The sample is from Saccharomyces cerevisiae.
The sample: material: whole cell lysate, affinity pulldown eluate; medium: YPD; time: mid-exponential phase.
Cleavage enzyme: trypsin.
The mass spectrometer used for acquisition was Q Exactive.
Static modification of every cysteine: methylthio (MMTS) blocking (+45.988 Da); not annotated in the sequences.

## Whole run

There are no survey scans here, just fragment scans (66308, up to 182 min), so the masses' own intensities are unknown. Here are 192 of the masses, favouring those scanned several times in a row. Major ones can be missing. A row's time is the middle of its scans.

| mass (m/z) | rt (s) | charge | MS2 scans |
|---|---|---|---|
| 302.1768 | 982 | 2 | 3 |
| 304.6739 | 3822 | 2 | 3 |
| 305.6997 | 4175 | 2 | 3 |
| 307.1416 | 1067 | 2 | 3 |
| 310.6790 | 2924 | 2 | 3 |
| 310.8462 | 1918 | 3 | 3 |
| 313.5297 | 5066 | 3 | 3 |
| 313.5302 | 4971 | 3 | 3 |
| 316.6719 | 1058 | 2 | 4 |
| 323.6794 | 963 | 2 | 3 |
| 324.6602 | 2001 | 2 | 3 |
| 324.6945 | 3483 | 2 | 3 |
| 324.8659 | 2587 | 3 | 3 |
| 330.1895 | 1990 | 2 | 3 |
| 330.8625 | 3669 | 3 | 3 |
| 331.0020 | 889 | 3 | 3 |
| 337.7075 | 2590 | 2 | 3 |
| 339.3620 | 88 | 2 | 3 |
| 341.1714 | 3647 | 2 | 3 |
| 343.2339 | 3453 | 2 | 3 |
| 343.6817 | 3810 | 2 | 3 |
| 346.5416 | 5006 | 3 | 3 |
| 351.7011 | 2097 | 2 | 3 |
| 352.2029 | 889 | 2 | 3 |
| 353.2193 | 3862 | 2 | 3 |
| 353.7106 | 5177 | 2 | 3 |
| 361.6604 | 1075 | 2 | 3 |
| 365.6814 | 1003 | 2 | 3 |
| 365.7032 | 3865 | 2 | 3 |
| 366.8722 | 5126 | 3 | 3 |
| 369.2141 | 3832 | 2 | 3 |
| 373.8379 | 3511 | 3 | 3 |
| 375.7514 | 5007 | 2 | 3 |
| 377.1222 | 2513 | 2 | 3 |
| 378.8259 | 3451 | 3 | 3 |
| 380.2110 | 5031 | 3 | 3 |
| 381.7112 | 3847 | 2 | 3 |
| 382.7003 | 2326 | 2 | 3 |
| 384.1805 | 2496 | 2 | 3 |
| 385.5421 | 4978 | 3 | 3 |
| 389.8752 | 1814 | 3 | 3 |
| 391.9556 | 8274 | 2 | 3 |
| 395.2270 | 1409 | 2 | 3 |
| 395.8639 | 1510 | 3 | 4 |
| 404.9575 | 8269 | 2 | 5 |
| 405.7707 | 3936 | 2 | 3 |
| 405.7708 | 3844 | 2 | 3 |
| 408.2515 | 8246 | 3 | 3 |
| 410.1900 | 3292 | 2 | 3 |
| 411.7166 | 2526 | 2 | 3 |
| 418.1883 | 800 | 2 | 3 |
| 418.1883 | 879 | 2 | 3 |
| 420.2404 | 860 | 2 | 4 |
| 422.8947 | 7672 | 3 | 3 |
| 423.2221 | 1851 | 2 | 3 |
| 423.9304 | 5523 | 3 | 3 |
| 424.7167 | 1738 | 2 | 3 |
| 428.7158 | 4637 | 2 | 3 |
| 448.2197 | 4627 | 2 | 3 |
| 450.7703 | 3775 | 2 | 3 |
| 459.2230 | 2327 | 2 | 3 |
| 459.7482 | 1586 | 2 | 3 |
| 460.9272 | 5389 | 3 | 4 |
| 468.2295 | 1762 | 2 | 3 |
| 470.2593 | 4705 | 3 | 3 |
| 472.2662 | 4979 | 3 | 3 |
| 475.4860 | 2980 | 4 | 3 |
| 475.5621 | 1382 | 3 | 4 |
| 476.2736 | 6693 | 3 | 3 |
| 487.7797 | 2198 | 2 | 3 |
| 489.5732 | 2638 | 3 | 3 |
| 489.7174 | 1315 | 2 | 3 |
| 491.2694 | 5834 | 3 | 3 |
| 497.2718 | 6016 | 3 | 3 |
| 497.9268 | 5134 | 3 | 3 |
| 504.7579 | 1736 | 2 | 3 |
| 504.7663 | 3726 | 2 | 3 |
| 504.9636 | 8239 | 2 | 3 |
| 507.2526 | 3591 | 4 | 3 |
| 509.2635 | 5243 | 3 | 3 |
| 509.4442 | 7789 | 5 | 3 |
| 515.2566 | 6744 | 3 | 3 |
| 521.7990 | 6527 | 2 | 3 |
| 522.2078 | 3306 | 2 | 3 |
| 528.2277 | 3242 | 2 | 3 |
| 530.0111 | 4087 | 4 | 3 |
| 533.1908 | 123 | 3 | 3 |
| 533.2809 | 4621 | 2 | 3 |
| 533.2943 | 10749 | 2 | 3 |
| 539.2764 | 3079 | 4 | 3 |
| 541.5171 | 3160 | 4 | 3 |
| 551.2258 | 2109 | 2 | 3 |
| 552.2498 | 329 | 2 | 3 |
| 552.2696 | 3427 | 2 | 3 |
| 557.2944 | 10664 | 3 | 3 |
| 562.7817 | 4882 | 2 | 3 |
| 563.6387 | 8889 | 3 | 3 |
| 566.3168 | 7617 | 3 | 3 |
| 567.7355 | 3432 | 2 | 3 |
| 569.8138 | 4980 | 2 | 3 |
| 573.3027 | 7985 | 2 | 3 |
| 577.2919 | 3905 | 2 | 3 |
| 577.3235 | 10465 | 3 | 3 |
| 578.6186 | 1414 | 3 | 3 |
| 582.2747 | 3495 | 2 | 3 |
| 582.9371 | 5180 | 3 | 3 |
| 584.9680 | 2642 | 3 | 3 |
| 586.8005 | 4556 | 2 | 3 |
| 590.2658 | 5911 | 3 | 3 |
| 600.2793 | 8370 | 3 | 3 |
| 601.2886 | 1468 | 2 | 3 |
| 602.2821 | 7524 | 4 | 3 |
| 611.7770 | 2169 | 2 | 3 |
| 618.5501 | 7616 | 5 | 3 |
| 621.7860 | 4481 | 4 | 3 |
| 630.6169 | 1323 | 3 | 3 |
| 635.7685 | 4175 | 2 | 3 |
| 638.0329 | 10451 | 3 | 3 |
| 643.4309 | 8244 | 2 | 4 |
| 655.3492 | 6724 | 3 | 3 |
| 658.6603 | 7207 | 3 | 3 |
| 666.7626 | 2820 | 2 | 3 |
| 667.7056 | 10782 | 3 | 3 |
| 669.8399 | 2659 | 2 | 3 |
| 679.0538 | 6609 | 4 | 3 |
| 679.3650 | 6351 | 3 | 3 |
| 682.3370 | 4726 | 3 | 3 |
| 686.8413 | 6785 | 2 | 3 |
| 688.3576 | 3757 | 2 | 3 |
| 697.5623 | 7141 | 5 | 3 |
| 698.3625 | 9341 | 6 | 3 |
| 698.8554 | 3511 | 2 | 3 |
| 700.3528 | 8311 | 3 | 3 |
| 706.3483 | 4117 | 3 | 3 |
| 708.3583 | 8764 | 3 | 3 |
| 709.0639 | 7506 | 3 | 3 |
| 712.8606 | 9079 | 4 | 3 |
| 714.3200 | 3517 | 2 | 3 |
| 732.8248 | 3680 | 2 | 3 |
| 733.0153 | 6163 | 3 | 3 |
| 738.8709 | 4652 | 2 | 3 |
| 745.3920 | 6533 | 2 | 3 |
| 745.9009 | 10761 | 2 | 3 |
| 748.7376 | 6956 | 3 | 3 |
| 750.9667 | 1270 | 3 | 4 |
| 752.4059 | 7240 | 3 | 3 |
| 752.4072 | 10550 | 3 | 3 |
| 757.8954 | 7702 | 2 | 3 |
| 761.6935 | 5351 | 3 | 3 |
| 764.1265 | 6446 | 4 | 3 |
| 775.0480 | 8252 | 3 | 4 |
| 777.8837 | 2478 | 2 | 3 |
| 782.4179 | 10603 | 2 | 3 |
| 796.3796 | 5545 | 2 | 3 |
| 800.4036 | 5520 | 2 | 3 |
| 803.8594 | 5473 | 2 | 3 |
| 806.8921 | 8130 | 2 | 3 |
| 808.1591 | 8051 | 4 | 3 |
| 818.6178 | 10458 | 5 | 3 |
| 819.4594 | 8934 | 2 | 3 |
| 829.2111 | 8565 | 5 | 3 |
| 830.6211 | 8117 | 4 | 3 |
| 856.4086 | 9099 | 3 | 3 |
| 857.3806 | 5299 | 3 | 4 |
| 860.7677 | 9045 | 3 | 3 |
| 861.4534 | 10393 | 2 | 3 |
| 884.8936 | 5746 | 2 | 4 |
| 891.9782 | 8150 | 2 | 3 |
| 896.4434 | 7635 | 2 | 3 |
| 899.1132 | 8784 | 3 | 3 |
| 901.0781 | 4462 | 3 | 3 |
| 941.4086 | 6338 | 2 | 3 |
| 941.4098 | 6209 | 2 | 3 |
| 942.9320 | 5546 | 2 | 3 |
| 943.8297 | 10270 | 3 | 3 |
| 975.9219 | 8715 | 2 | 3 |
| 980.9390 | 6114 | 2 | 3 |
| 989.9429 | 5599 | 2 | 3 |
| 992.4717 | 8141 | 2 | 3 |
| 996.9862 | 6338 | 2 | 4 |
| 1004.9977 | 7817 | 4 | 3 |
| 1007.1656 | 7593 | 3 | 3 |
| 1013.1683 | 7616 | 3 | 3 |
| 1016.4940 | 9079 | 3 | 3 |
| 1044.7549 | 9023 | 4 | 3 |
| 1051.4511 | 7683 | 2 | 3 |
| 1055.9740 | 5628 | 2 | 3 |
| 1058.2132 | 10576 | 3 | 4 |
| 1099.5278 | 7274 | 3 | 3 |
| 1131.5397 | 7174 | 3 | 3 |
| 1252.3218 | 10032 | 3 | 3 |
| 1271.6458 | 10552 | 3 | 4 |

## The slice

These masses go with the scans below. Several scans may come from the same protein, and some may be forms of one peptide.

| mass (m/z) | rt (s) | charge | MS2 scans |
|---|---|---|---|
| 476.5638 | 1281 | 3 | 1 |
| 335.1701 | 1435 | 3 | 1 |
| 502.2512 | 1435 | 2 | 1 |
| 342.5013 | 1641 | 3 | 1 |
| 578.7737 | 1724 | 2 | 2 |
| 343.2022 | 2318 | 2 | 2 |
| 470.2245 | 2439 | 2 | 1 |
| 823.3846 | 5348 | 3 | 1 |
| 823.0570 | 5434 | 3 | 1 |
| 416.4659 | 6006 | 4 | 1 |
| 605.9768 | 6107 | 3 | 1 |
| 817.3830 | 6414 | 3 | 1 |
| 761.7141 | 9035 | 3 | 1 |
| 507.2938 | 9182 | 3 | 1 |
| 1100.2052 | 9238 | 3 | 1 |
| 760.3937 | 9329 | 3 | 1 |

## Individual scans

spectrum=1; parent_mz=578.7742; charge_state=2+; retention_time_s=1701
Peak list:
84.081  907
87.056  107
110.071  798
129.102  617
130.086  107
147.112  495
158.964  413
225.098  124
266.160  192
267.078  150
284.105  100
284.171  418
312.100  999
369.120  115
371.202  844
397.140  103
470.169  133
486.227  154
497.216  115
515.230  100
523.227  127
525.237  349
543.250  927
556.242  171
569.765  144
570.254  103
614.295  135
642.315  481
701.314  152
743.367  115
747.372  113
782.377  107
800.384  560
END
Suggested sequence: no peptide assigned

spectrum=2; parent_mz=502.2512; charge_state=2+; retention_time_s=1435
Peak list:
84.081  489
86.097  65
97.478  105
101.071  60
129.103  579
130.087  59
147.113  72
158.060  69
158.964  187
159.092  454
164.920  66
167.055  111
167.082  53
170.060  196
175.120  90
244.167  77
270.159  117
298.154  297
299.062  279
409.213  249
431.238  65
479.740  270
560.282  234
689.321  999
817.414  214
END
Suggested sequence: WKEEQQR
ID confidence: very high, 99%
Assignments:
* 175.120 = y1
* 431.238 = y3
* 560.282 = y4
* 689.321 = y5
* 817.414 = y6
* 409.213 = y6++
* 298.154 = b2-NH3
* 84.081 = imm. K-NH3
* 101.071 = imm. Q
* 159.092 = imm. W

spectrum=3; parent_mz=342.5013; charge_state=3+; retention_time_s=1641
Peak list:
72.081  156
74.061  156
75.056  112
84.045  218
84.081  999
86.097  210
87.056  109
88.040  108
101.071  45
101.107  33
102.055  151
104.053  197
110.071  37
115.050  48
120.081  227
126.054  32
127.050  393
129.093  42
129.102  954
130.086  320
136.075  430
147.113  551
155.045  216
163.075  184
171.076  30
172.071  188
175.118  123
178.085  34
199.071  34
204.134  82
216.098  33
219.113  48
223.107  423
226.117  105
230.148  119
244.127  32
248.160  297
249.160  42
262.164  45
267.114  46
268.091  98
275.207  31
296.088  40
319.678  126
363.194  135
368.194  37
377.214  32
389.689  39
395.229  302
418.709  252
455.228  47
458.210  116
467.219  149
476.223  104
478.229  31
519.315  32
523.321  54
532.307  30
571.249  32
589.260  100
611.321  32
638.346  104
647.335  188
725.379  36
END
Suggested sequence: GNESDKFTK
ID confidence: very high, 99%
Assignments:
* 147.113 = y1
* 74.061 = y1++
* 248.160 = y2
* 395.229 = y3
* 523.321 = y4
* 262.164 = y4++
* 638.346 = y5
* 319.678 = y5++
* 725.379 = y6
* 363.194 = y6++
* 172.071 = b2
* 129.102 = y1-H2O
* 130.086 = y1-NH3
* 230.148 = y2-H2O
* 377.214 = y3-H2O
* 418.709 = y7-H2O++
* 476.223 = y8-NH3++
* 155.045 = b2-NH3
* 478.229 = internal SDKF
* 84.045 = imm. E-H2O
* 84.081 = imm. K-NH3
* 87.056 = imm. N
* 88.040 = imm. D
* 101.107 = imm. K
* 102.055 = imm. E
* 120.081 = imm. F

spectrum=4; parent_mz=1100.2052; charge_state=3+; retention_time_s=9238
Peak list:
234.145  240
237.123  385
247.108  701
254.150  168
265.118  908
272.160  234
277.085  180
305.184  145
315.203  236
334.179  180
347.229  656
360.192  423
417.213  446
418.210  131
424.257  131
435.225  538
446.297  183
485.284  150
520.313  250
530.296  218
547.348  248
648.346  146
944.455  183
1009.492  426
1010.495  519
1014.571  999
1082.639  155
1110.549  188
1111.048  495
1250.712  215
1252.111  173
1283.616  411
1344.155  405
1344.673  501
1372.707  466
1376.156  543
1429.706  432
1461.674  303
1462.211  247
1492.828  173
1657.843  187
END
Suggested sequence: YTIGLGQTNMSFVNDREDIYSM[+15.9949]SLTVLSK
ID confidence: high, 90%
Assignments:
* 234.145 = y2
* 347.229 = y3
* 446.297 = y4
* 547.348 = y5
* 1372.707 = y12
* 1657.843 = y14
* 1110.549 = y19++
* 1283.616 = y22++
* 1376.156 = y24++
* 265.118 = b2
* 435.225 = b4
* 1344.155 = y24-CH4SO++
* 247.108 = b2-H2O
* 360.192 = b3-H2O
* 417.213 = b4-H2O
* 530.296 = b5-H2O
* 237.123 = a2
* 254.150 = internal TIG-H2O
* 272.160 = internal TIG
* 334.179 = internal SFV

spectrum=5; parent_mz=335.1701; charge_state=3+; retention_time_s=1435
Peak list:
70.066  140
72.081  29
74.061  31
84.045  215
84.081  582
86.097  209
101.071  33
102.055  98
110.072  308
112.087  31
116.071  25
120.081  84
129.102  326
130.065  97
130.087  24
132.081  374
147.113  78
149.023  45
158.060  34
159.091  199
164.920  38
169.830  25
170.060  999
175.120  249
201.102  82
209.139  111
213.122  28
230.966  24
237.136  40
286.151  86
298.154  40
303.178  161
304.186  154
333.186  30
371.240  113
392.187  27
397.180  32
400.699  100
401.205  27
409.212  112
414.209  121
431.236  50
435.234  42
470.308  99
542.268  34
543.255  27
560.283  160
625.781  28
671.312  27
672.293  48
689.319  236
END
The same neutral mass as scan 2, at another charge and at about the same time. Recurring here: that scan's y1, y3, y4, y5 and y6++.
Suggested sequence: WKEEQQR
ID confidence: very high, 99%
Assignments:
* 175.120 = y1
* 303.178 = y2
* 431.236 = y3
* 560.283 = y4
* 689.319 = y5
* 409.212 = y6++
* 286.151 = y2-NH3
* 414.209 = y3-NH3
* 542.268 = y4-H2O
* 543.255 = y4-NH3
* 671.312 = y5-H2O
* 672.293 = y5-NH3
* 400.699 = y6-NH3++
* 298.154 = b2-NH3
* 84.045 = imm. E-H2O
* 84.081 = imm. K-NH3
* 101.071 = imm. Q
* 102.055 = imm. E
* 112.087 = imm. R-NH3
* 159.091 = imm. W

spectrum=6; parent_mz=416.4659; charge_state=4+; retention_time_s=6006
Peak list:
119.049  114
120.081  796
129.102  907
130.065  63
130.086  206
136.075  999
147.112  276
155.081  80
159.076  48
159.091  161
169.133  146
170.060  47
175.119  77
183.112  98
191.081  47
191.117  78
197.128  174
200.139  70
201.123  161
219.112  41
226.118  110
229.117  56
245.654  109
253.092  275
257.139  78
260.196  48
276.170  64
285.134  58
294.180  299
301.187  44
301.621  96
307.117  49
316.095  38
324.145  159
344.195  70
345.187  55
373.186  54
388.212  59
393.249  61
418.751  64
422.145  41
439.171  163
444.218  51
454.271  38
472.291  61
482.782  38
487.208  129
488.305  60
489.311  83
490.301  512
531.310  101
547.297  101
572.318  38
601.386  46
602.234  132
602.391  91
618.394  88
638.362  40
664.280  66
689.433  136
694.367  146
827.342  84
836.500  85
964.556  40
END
Suggested sequence: YWHDPGAFAKPVFK
ID confidence: very high, 99%
Assignments:
* 147.112 = y1
* 294.180 = y2
* 393.249 = y3
* 197.128 = y3++
* 490.301 = y4
* 245.654 = y4++
* 618.394 = y5
* 689.433 = y6
* 836.500 = y7
* 418.751 = y7++
* 454.271 = y8++
* 964.556 = y9
* 482.782 = y9++
* 531.310 = y10++
* 487.208 = b3
* 602.234 = b4
* 301.621 = b4++
* 827.342 = b7
* 129.102 = y1-H2O
* 130.086 = y1-NH3
* 276.170 = y2-H2O
* 472.291 = y4-H2O
* 301.187 = y5-NH3++
* 155.081 = internal PG
* 191.117 = internal AF-CO
* 200.139 = internal AK
* 219.112 = internal AF
* 226.118 = internal PGA
* 253.092 = internal HD
* 324.145 = internal WH
* 344.195 = internal PVF
* 373.186 = internal PGAF
* 439.171 = internal WHD
* 572.318 = internal PGAFAK
* 120.081 = imm. F
* 136.075 = imm. Y
* 159.091 = imm. W

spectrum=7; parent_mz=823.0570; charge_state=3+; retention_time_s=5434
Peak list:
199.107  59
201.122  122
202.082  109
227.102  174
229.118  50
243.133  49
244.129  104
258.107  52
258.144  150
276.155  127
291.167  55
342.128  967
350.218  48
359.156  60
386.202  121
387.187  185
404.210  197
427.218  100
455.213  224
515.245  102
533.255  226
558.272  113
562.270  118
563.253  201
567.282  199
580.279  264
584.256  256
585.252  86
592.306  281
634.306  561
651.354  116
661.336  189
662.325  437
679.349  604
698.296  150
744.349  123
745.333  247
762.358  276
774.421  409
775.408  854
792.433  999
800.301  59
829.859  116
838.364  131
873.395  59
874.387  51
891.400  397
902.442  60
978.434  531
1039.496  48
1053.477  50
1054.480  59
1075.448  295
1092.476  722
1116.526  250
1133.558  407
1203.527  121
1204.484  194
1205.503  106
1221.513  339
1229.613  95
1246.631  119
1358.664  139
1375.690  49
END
Suggested sequence: QSNLHVIPEDLENSEQTEQEK
ID confidence: very high, 99%
Assignments:
* 276.155 = y2
* 404.210 = y3
* 533.255 = y4
* 634.306 = y5
* 762.358 = y6
* 891.400 = y7
* 978.434 = y8
* 1092.476 = y9
* 1221.513 = y10
* 838.364 = y14++
* 580.279 = b5
* 679.349 = b6
* 792.433 = b7
* 1133.558 = b10
* 567.282 = b10++
* 1246.631 = b11
* 1375.690 = b12
* 258.144 = y2-H2O
* 386.202 = y3-H2O
* 387.187 = y3-NH3
* 515.245 = y4-H2O
* 744.349 = y6-H2O
* 745.333 = y6-NH3
* 873.395 = y7-H2O
* 874.387 = y7-NH3
* 1075.448 = y9-NH3
* 1204.484 = y10-NH3
* 829.859 = y14-NH3++
* 562.270 = b5-H2O
* 563.253 = b5-NH3
* 661.336 = b6-H2O
* 662.325 = b6-NH3
* 774.421 = b7-H2O
* 775.408 = b7-NH3
* 1116.526 = b10-NH3
* 558.272 = b10-H2O++
* 1229.613 = b11-NH3
* 1358.664 = b12-NH3
* 651.354 = a6
* 199.107 = internal PE-CO
* 201.122 = internal DL-CO
* 202.082 = internal SN
* 227.102 = internal PE
* 229.118 = internal DL
* 243.133 = internal LE
* 258.107 = internal EQ
* 342.128 = internal PED
* 350.218 = internal LHV
* 359.156 = internal EQT
* 455.213 = internal IPED
* 584.256 = internal PEDLE
* 698.296 = internal PEDLEN

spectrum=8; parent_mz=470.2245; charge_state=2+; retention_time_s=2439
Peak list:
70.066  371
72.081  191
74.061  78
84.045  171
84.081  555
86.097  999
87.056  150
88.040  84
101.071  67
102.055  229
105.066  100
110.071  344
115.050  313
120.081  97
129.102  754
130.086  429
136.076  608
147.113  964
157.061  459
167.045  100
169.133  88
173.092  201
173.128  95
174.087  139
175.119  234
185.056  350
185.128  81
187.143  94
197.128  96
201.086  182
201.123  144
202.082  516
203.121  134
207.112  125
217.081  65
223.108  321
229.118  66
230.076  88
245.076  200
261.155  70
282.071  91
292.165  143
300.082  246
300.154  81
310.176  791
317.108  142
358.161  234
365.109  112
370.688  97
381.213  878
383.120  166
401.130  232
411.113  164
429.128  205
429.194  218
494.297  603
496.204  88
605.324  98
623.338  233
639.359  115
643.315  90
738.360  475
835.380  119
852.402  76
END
Suggested sequence: SNDEIAYK
ID confidence: very high, 99%
Assignments:
* 147.113 = y1
* 310.176 = y2
* 381.213 = y3
* 494.297 = y4
* 623.338 = y5
* 738.360 = y6
* 852.402 = y7
* 202.082 = b2
* 317.108 = b3
* 129.102 = y1-H2O
* 130.086 = y1-NH3
* 292.165 = y2-H2O
* 605.324 = y5-H2O
* 835.380 = y7-NH3
* 185.056 = b2-NH3
* 300.082 = b3-NH3
* 429.128 = b4-NH3
* 174.087 = a2
* 185.128 = internal IA
* 217.081 = internal DE-CO
* 230.076 = internal ND
* 245.076 = internal DE
* 358.161 = internal DEI
* 429.194 = internal DEIA
* 84.045 = imm. E-H2O
* 84.081 = imm. K-NH3
* 86.097 = imm. L/I
* 87.056 = imm. N
* 88.040 = imm. D
* 102.055 = imm. E
* 136.076 = imm. Y

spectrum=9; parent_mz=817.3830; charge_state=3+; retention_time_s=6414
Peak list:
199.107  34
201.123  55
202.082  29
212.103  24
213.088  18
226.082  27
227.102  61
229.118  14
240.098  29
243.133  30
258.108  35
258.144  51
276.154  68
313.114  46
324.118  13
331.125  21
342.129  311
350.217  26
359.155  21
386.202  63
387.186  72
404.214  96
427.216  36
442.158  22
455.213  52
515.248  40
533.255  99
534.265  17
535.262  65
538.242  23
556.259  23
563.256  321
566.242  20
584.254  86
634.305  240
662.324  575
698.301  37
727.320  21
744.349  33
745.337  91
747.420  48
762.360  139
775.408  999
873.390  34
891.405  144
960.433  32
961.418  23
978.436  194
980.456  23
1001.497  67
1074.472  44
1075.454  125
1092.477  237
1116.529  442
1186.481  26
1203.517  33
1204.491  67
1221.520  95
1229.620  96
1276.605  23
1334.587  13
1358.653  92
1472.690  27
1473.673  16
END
Compared with scan 7, the neutral mass is about 17.02 Da lighter. Shared peaks include that scan's y3, y4, y5, y6, y7, y8, y9 and y10. Shifted by that mass: scan 7's b5 to 563.256, b6 to 662.324, b7 to 775.408, b10 to 1116.529, b11 to 1229.620.
Suggested sequence: [-17.0265]-QSNLHVIPEDLENSEQTEQEK
ID confidence: very high, 99%
Assignments:
* 276.154 = y2
* 404.214 = y3
* 533.255 = y4
* 634.305 = y5
* 762.360 = y6
* 891.405 = y7
* 978.436 = y8
* 1092.477 = y9
* 1221.520 = y10
* 313.114 = b3
* 563.256 = b5
* 662.324 = b6
* 775.408 = b7
* 1001.497 = b9
* 1116.529 = b10
* 1229.620 = b11
* 1358.653 = b12
* 1472.690 = b13
* 258.144 = y2-H2O
* 386.202 = y3-H2O
* 387.186 = y3-NH3
* 515.248 = y4-H2O
* 744.349 = y6-H2O
* 745.337 = y6-NH3
* 873.390 = y7-H2O
* 960.433 = y8-H2O
* 1074.472 = y9-H2O
* 1075.454 = y9-NH3
* 1203.517 = y10-H2O
* 1204.491 = y10-NH3
* 535.262 = a5
* 199.107 = internal PE-CO
* 201.123 = internal DL-CO
* 202.082 = internal SN
* 227.102 = internal PE
* 229.118 = internal DL
* 240.098 = internal EQ-H2O
* 243.133 = internal LE
* 258.108 = internal EQ
* 324.118 = internal PED-H2O
* 331.125 = internal ENS
* 342.129 = internal PED
* 350.217 = internal LHV
* 359.155 = internal EQT
* 455.213 = internal IPED
* 584.254 = internal PEDLE
* 698.301 = internal PEDLEN

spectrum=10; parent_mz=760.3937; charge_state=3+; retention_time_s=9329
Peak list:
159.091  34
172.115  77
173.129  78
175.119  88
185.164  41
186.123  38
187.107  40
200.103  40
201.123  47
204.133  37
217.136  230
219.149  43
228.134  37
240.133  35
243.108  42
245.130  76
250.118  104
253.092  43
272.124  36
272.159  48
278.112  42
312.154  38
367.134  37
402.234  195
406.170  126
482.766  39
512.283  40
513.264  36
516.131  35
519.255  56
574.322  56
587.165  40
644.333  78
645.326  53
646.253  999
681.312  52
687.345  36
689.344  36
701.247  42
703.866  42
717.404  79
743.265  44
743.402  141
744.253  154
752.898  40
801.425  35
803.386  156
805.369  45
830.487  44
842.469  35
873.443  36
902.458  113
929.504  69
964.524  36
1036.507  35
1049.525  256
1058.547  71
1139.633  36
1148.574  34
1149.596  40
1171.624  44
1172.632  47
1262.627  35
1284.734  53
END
Suggested sequence: NYQILSVAQNVFVNDEQAVK
ID confidence: very high, 99%
Assignments:
* 574.322 = y5
* 689.344 = y6
* 803.386 = y7
* 902.458 = y8
* 1049.525 = y9
* 1148.574 = y10
* 1262.627 = y11
* 278.112 = b2
* 406.170 = b3
* 519.255 = b4
* 687.345 = y12-NH3++
* 250.118 = a2

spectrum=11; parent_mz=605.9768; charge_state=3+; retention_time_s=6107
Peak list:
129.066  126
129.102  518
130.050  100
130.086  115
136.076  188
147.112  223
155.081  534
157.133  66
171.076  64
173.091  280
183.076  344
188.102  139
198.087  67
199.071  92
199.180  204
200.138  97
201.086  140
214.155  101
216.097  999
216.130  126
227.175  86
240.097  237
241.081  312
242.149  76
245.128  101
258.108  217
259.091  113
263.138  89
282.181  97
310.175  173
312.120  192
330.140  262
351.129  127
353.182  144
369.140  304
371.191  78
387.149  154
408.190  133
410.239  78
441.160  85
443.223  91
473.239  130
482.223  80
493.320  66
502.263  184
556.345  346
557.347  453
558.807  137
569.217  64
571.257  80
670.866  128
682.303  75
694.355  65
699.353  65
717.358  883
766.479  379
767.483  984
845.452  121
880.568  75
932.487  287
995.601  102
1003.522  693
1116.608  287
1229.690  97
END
Suggested sequence: EAEEQLIASKPFYYK
ID confidence: very high, 99%
Assignments:
* 147.112 = y1
* 310.175 = y2
* 473.239 = y3
* 717.358 = y5
* 845.452 = y6
* 932.487 = y7
* 1003.522 = y8
* 502.263 = y8++
* 1116.608 = y9
* 558.807 = y9++
* 1229.690 = y10
* 201.086 = b2
* 129.102 = y1-H2O
* 130.086 = y1-NH3
* 670.866 = y11-NH3++
* 183.076 = b2-H2O
* 312.120 = b3-H2O
* 441.160 = b4-H2O
* 569.217 = b5-H2O
* 682.303 = b6-H2O
* 173.091 = a2
* 353.182 = internal EQL-H2O
* 369.140 = internal EEQ-H2O
* 371.191 = internal EQL
* 387.149 = internal EEQ
* 408.190 = internal PFY
* 571.257 = internal PFYY
* 136.076 = imm. Y

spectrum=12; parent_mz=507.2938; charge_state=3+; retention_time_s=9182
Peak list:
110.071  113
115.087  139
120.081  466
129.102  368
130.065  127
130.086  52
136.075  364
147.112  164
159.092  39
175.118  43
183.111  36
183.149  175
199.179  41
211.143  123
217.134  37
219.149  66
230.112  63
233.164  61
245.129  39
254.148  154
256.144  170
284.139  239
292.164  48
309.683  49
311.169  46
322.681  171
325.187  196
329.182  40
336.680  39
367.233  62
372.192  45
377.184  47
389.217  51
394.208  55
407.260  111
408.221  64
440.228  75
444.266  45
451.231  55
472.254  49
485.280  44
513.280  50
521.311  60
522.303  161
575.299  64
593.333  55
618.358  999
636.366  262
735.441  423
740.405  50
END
Suggested sequence: YKPWPIVTQFLK
ID confidence: very high, 99%
Assignments:
* 147.112 = y1
* 407.260 = y3
* 636.366 = y5
* 735.441 = y6
* 292.164 = b2
* 389.217 = b3
* 575.299 = b4
* 336.680 = b5++
* 129.102 = y1-H2O
* 130.086 = y1-NH3
* 618.358 = y5-H2O
* 309.683 = y5-H2O++
* 372.192 = b3-NH3
* 183.149 = internal PI-CO
* 211.143 = internal PI
* 230.112 = internal TQ
* 256.144 = internal PW-CO
* 284.139 = internal PW
* 311.169 = internal VTQ-H2O
* 329.182 = internal VTQ
* 377.184 = internal TQF
* 120.081 = imm. F
* 136.075 = imm. Y
* 159.092 = imm. W

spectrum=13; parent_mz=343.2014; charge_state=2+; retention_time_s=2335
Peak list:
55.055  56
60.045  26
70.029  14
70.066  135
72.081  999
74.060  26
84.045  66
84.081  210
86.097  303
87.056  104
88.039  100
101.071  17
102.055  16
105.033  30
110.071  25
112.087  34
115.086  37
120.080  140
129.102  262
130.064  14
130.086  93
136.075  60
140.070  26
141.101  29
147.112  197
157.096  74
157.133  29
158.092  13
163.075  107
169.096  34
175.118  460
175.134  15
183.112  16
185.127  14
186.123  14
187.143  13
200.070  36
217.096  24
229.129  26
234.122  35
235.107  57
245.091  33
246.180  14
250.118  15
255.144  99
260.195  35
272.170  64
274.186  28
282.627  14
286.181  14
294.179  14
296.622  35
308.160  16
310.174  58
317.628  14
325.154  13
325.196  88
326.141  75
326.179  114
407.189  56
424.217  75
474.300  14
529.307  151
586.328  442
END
Suggested sequence: VGGSLPR
ID confidence: high, 85%
Also possible: something else (very low, 15%)
Assignments:
* 175.118 = y1
* 272.170 = y2
* 529.307 = y5
* 586.328 = y6
* 157.096 = b2
* 158.092 = y1-NH3
* 255.144 = y2-NH3
* 129.102 = a2
* 186.123 = a3
* 60.045 = imm. S
* 70.066 = imm. P
* 72.081 = imm. V
* 86.097 = imm. L/I
* 112.087 = imm. R-NH3

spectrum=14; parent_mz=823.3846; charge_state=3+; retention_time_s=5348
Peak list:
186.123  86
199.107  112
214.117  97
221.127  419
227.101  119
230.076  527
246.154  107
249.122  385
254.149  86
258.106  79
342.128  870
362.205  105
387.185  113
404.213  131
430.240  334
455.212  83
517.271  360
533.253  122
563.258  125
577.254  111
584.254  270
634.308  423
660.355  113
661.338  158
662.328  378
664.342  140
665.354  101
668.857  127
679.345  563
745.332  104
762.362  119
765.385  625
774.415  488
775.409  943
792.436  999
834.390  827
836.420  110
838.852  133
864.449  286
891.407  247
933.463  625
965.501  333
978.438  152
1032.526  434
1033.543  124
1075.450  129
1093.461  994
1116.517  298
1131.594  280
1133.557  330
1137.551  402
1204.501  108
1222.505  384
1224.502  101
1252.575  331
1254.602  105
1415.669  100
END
Compared with scan 7, this peptide measures about 0.98 Da heavier. Recurring here: scan 7's b7, b10, y3, y4, y5, y6, y7 and y8. Moved by the same mass, divided by the ion's charge: that scan's y9 to 1093.461, y10 to 1222.505, y14++ to 838.852.
Suggested sequence: QSNLHVIPEDLEN[+0.9840]SEQTEQEK
ID confidence: very high, 99%
Assignments:
* 404.213 = y3
* 533.253 = y4
* 634.308 = y5
* 762.362 = y6
* 891.407 = y7
* 978.438 = y8
* 1093.461 = y9
* 1222.505 = y10
* 838.852 = y14++
* 679.345 = b6
* 792.436 = b7
* 1133.557 = b10
* 387.185 = y3-NH3
* 745.332 = y6-NH3
* 1075.450 = y9-H2O
* 1204.501 = y10-H2O
* 563.258 = b5-NH3
* 661.338 = b6-H2O
* 662.328 = b6-NH3
* 775.409 = b7-NH3
* 1116.517 = b10-NH3
* 199.107 = internal PE-CO
* 227.101 = internal PE
* 258.106 = internal EQ
* 342.128 = internal PED
* 455.212 = internal IPED
* 584.254 = internal PEDLE

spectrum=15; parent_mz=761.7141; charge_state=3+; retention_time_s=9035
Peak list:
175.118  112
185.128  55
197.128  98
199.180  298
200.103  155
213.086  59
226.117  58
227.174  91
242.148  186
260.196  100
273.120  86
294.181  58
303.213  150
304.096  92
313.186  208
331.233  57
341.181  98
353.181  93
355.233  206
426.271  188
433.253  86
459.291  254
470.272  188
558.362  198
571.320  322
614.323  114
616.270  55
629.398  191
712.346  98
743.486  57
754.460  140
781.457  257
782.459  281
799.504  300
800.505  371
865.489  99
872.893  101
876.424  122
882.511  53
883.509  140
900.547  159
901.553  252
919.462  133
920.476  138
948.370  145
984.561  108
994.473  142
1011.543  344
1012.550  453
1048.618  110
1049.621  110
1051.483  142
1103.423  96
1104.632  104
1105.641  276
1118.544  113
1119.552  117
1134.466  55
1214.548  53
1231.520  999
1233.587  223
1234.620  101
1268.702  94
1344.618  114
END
Suggested sequence: LIQALGASGQLPSVCSYMDRK
ID confidence: moderate, 65%
Also possible: IIQALGASGQLPSVCSYMDRK (very low, 35%)
Assignments, taking the likeliest candidate:
* 303.213 = y2
* 712.346 = y5
* 948.370 = y7
* 1134.466 = y9
* 1231.520 = y10
* 616.270 = y10++
* 1344.618 = y11
* 872.893 = y16++
* 227.174 = b2
* 355.233 = b3
* 426.271 = b4
* 754.460 = b8
* 199.180 = a2
* 242.148 = internal ALG
* 273.120 = internal SGQ
* 313.186 = internal IQA

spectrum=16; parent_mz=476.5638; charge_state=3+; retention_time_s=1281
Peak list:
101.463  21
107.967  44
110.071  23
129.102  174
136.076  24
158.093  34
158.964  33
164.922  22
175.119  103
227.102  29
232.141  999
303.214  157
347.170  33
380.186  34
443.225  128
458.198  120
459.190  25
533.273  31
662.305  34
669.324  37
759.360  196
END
Suggested sequence: KGQEPEPEDDKR
ID confidence: very high, 99%
Assignments:
* 175.119 = y1
* 303.214 = y2
* 533.273 = y4
* 662.305 = y5
* 759.360 = y6
* 380.186 = y6++
* 443.225 = b4
* 669.324 = b6
* 158.093 = y1-NH3

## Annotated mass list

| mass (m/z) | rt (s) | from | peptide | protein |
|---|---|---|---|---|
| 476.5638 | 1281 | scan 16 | KGQEPEPEDDKR | YLR419W |
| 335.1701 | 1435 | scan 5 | WKEEQQR | TRM9 |
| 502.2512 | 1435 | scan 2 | WKEEQQR | TRM9 |
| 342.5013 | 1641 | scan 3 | GNESDKFTK | SAM3 |
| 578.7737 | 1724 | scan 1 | not assigned | - |
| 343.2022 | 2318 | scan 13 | VGGSLPR | NSG2 |
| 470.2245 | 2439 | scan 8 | SNDEIAYK | SAM3 |
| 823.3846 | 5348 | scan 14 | QSNLHVIPEDLEN[+0.9840]SEQTEQEK | SAM3 |
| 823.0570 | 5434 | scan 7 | QSNLHVIPEDLENSEQTEQEK | SAM3 |
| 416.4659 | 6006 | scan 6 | YWHDPGAFAKPVFK | SAM3 |
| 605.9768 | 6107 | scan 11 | EAEEQLIASKPFYYK | SAM3 |
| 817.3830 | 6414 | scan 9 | [-17.0265]-QSNLHVIPEDLENSEQTEQEK | SAM3 |
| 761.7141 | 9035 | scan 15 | LIQALGASGQLPSVCSYMDRK (I or L uncertain) | SAM3 |
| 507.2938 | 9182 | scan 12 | YKPWPIVTQFLK | TRM9 |
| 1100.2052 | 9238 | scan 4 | YTIGLGQTNMSFVNDREDIYSM[+15.9949]SLTVLSK | ERG13 |
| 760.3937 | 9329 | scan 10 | NYQILSVAQNVFVNDEQAVK | VSB1 |

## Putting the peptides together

- Scans 2, 5 and 12: 2 peptides of tRNA (carboxymethyluridine(34)-5-O)-methyltransferase (TRM9, P49957). These scans cover residues 30-41 and 210-216 of its 279 residues.
- Scans 3, 6, 7, 8, 9, 11, 14 and 15: 6 peptides of S-adenosylmethionine permease SAM3 (SAM3, Q08986). These scans cover residues 7-15, 43-63, 252-265, 384-404, 468-475 and 567-581 of its 587 residues.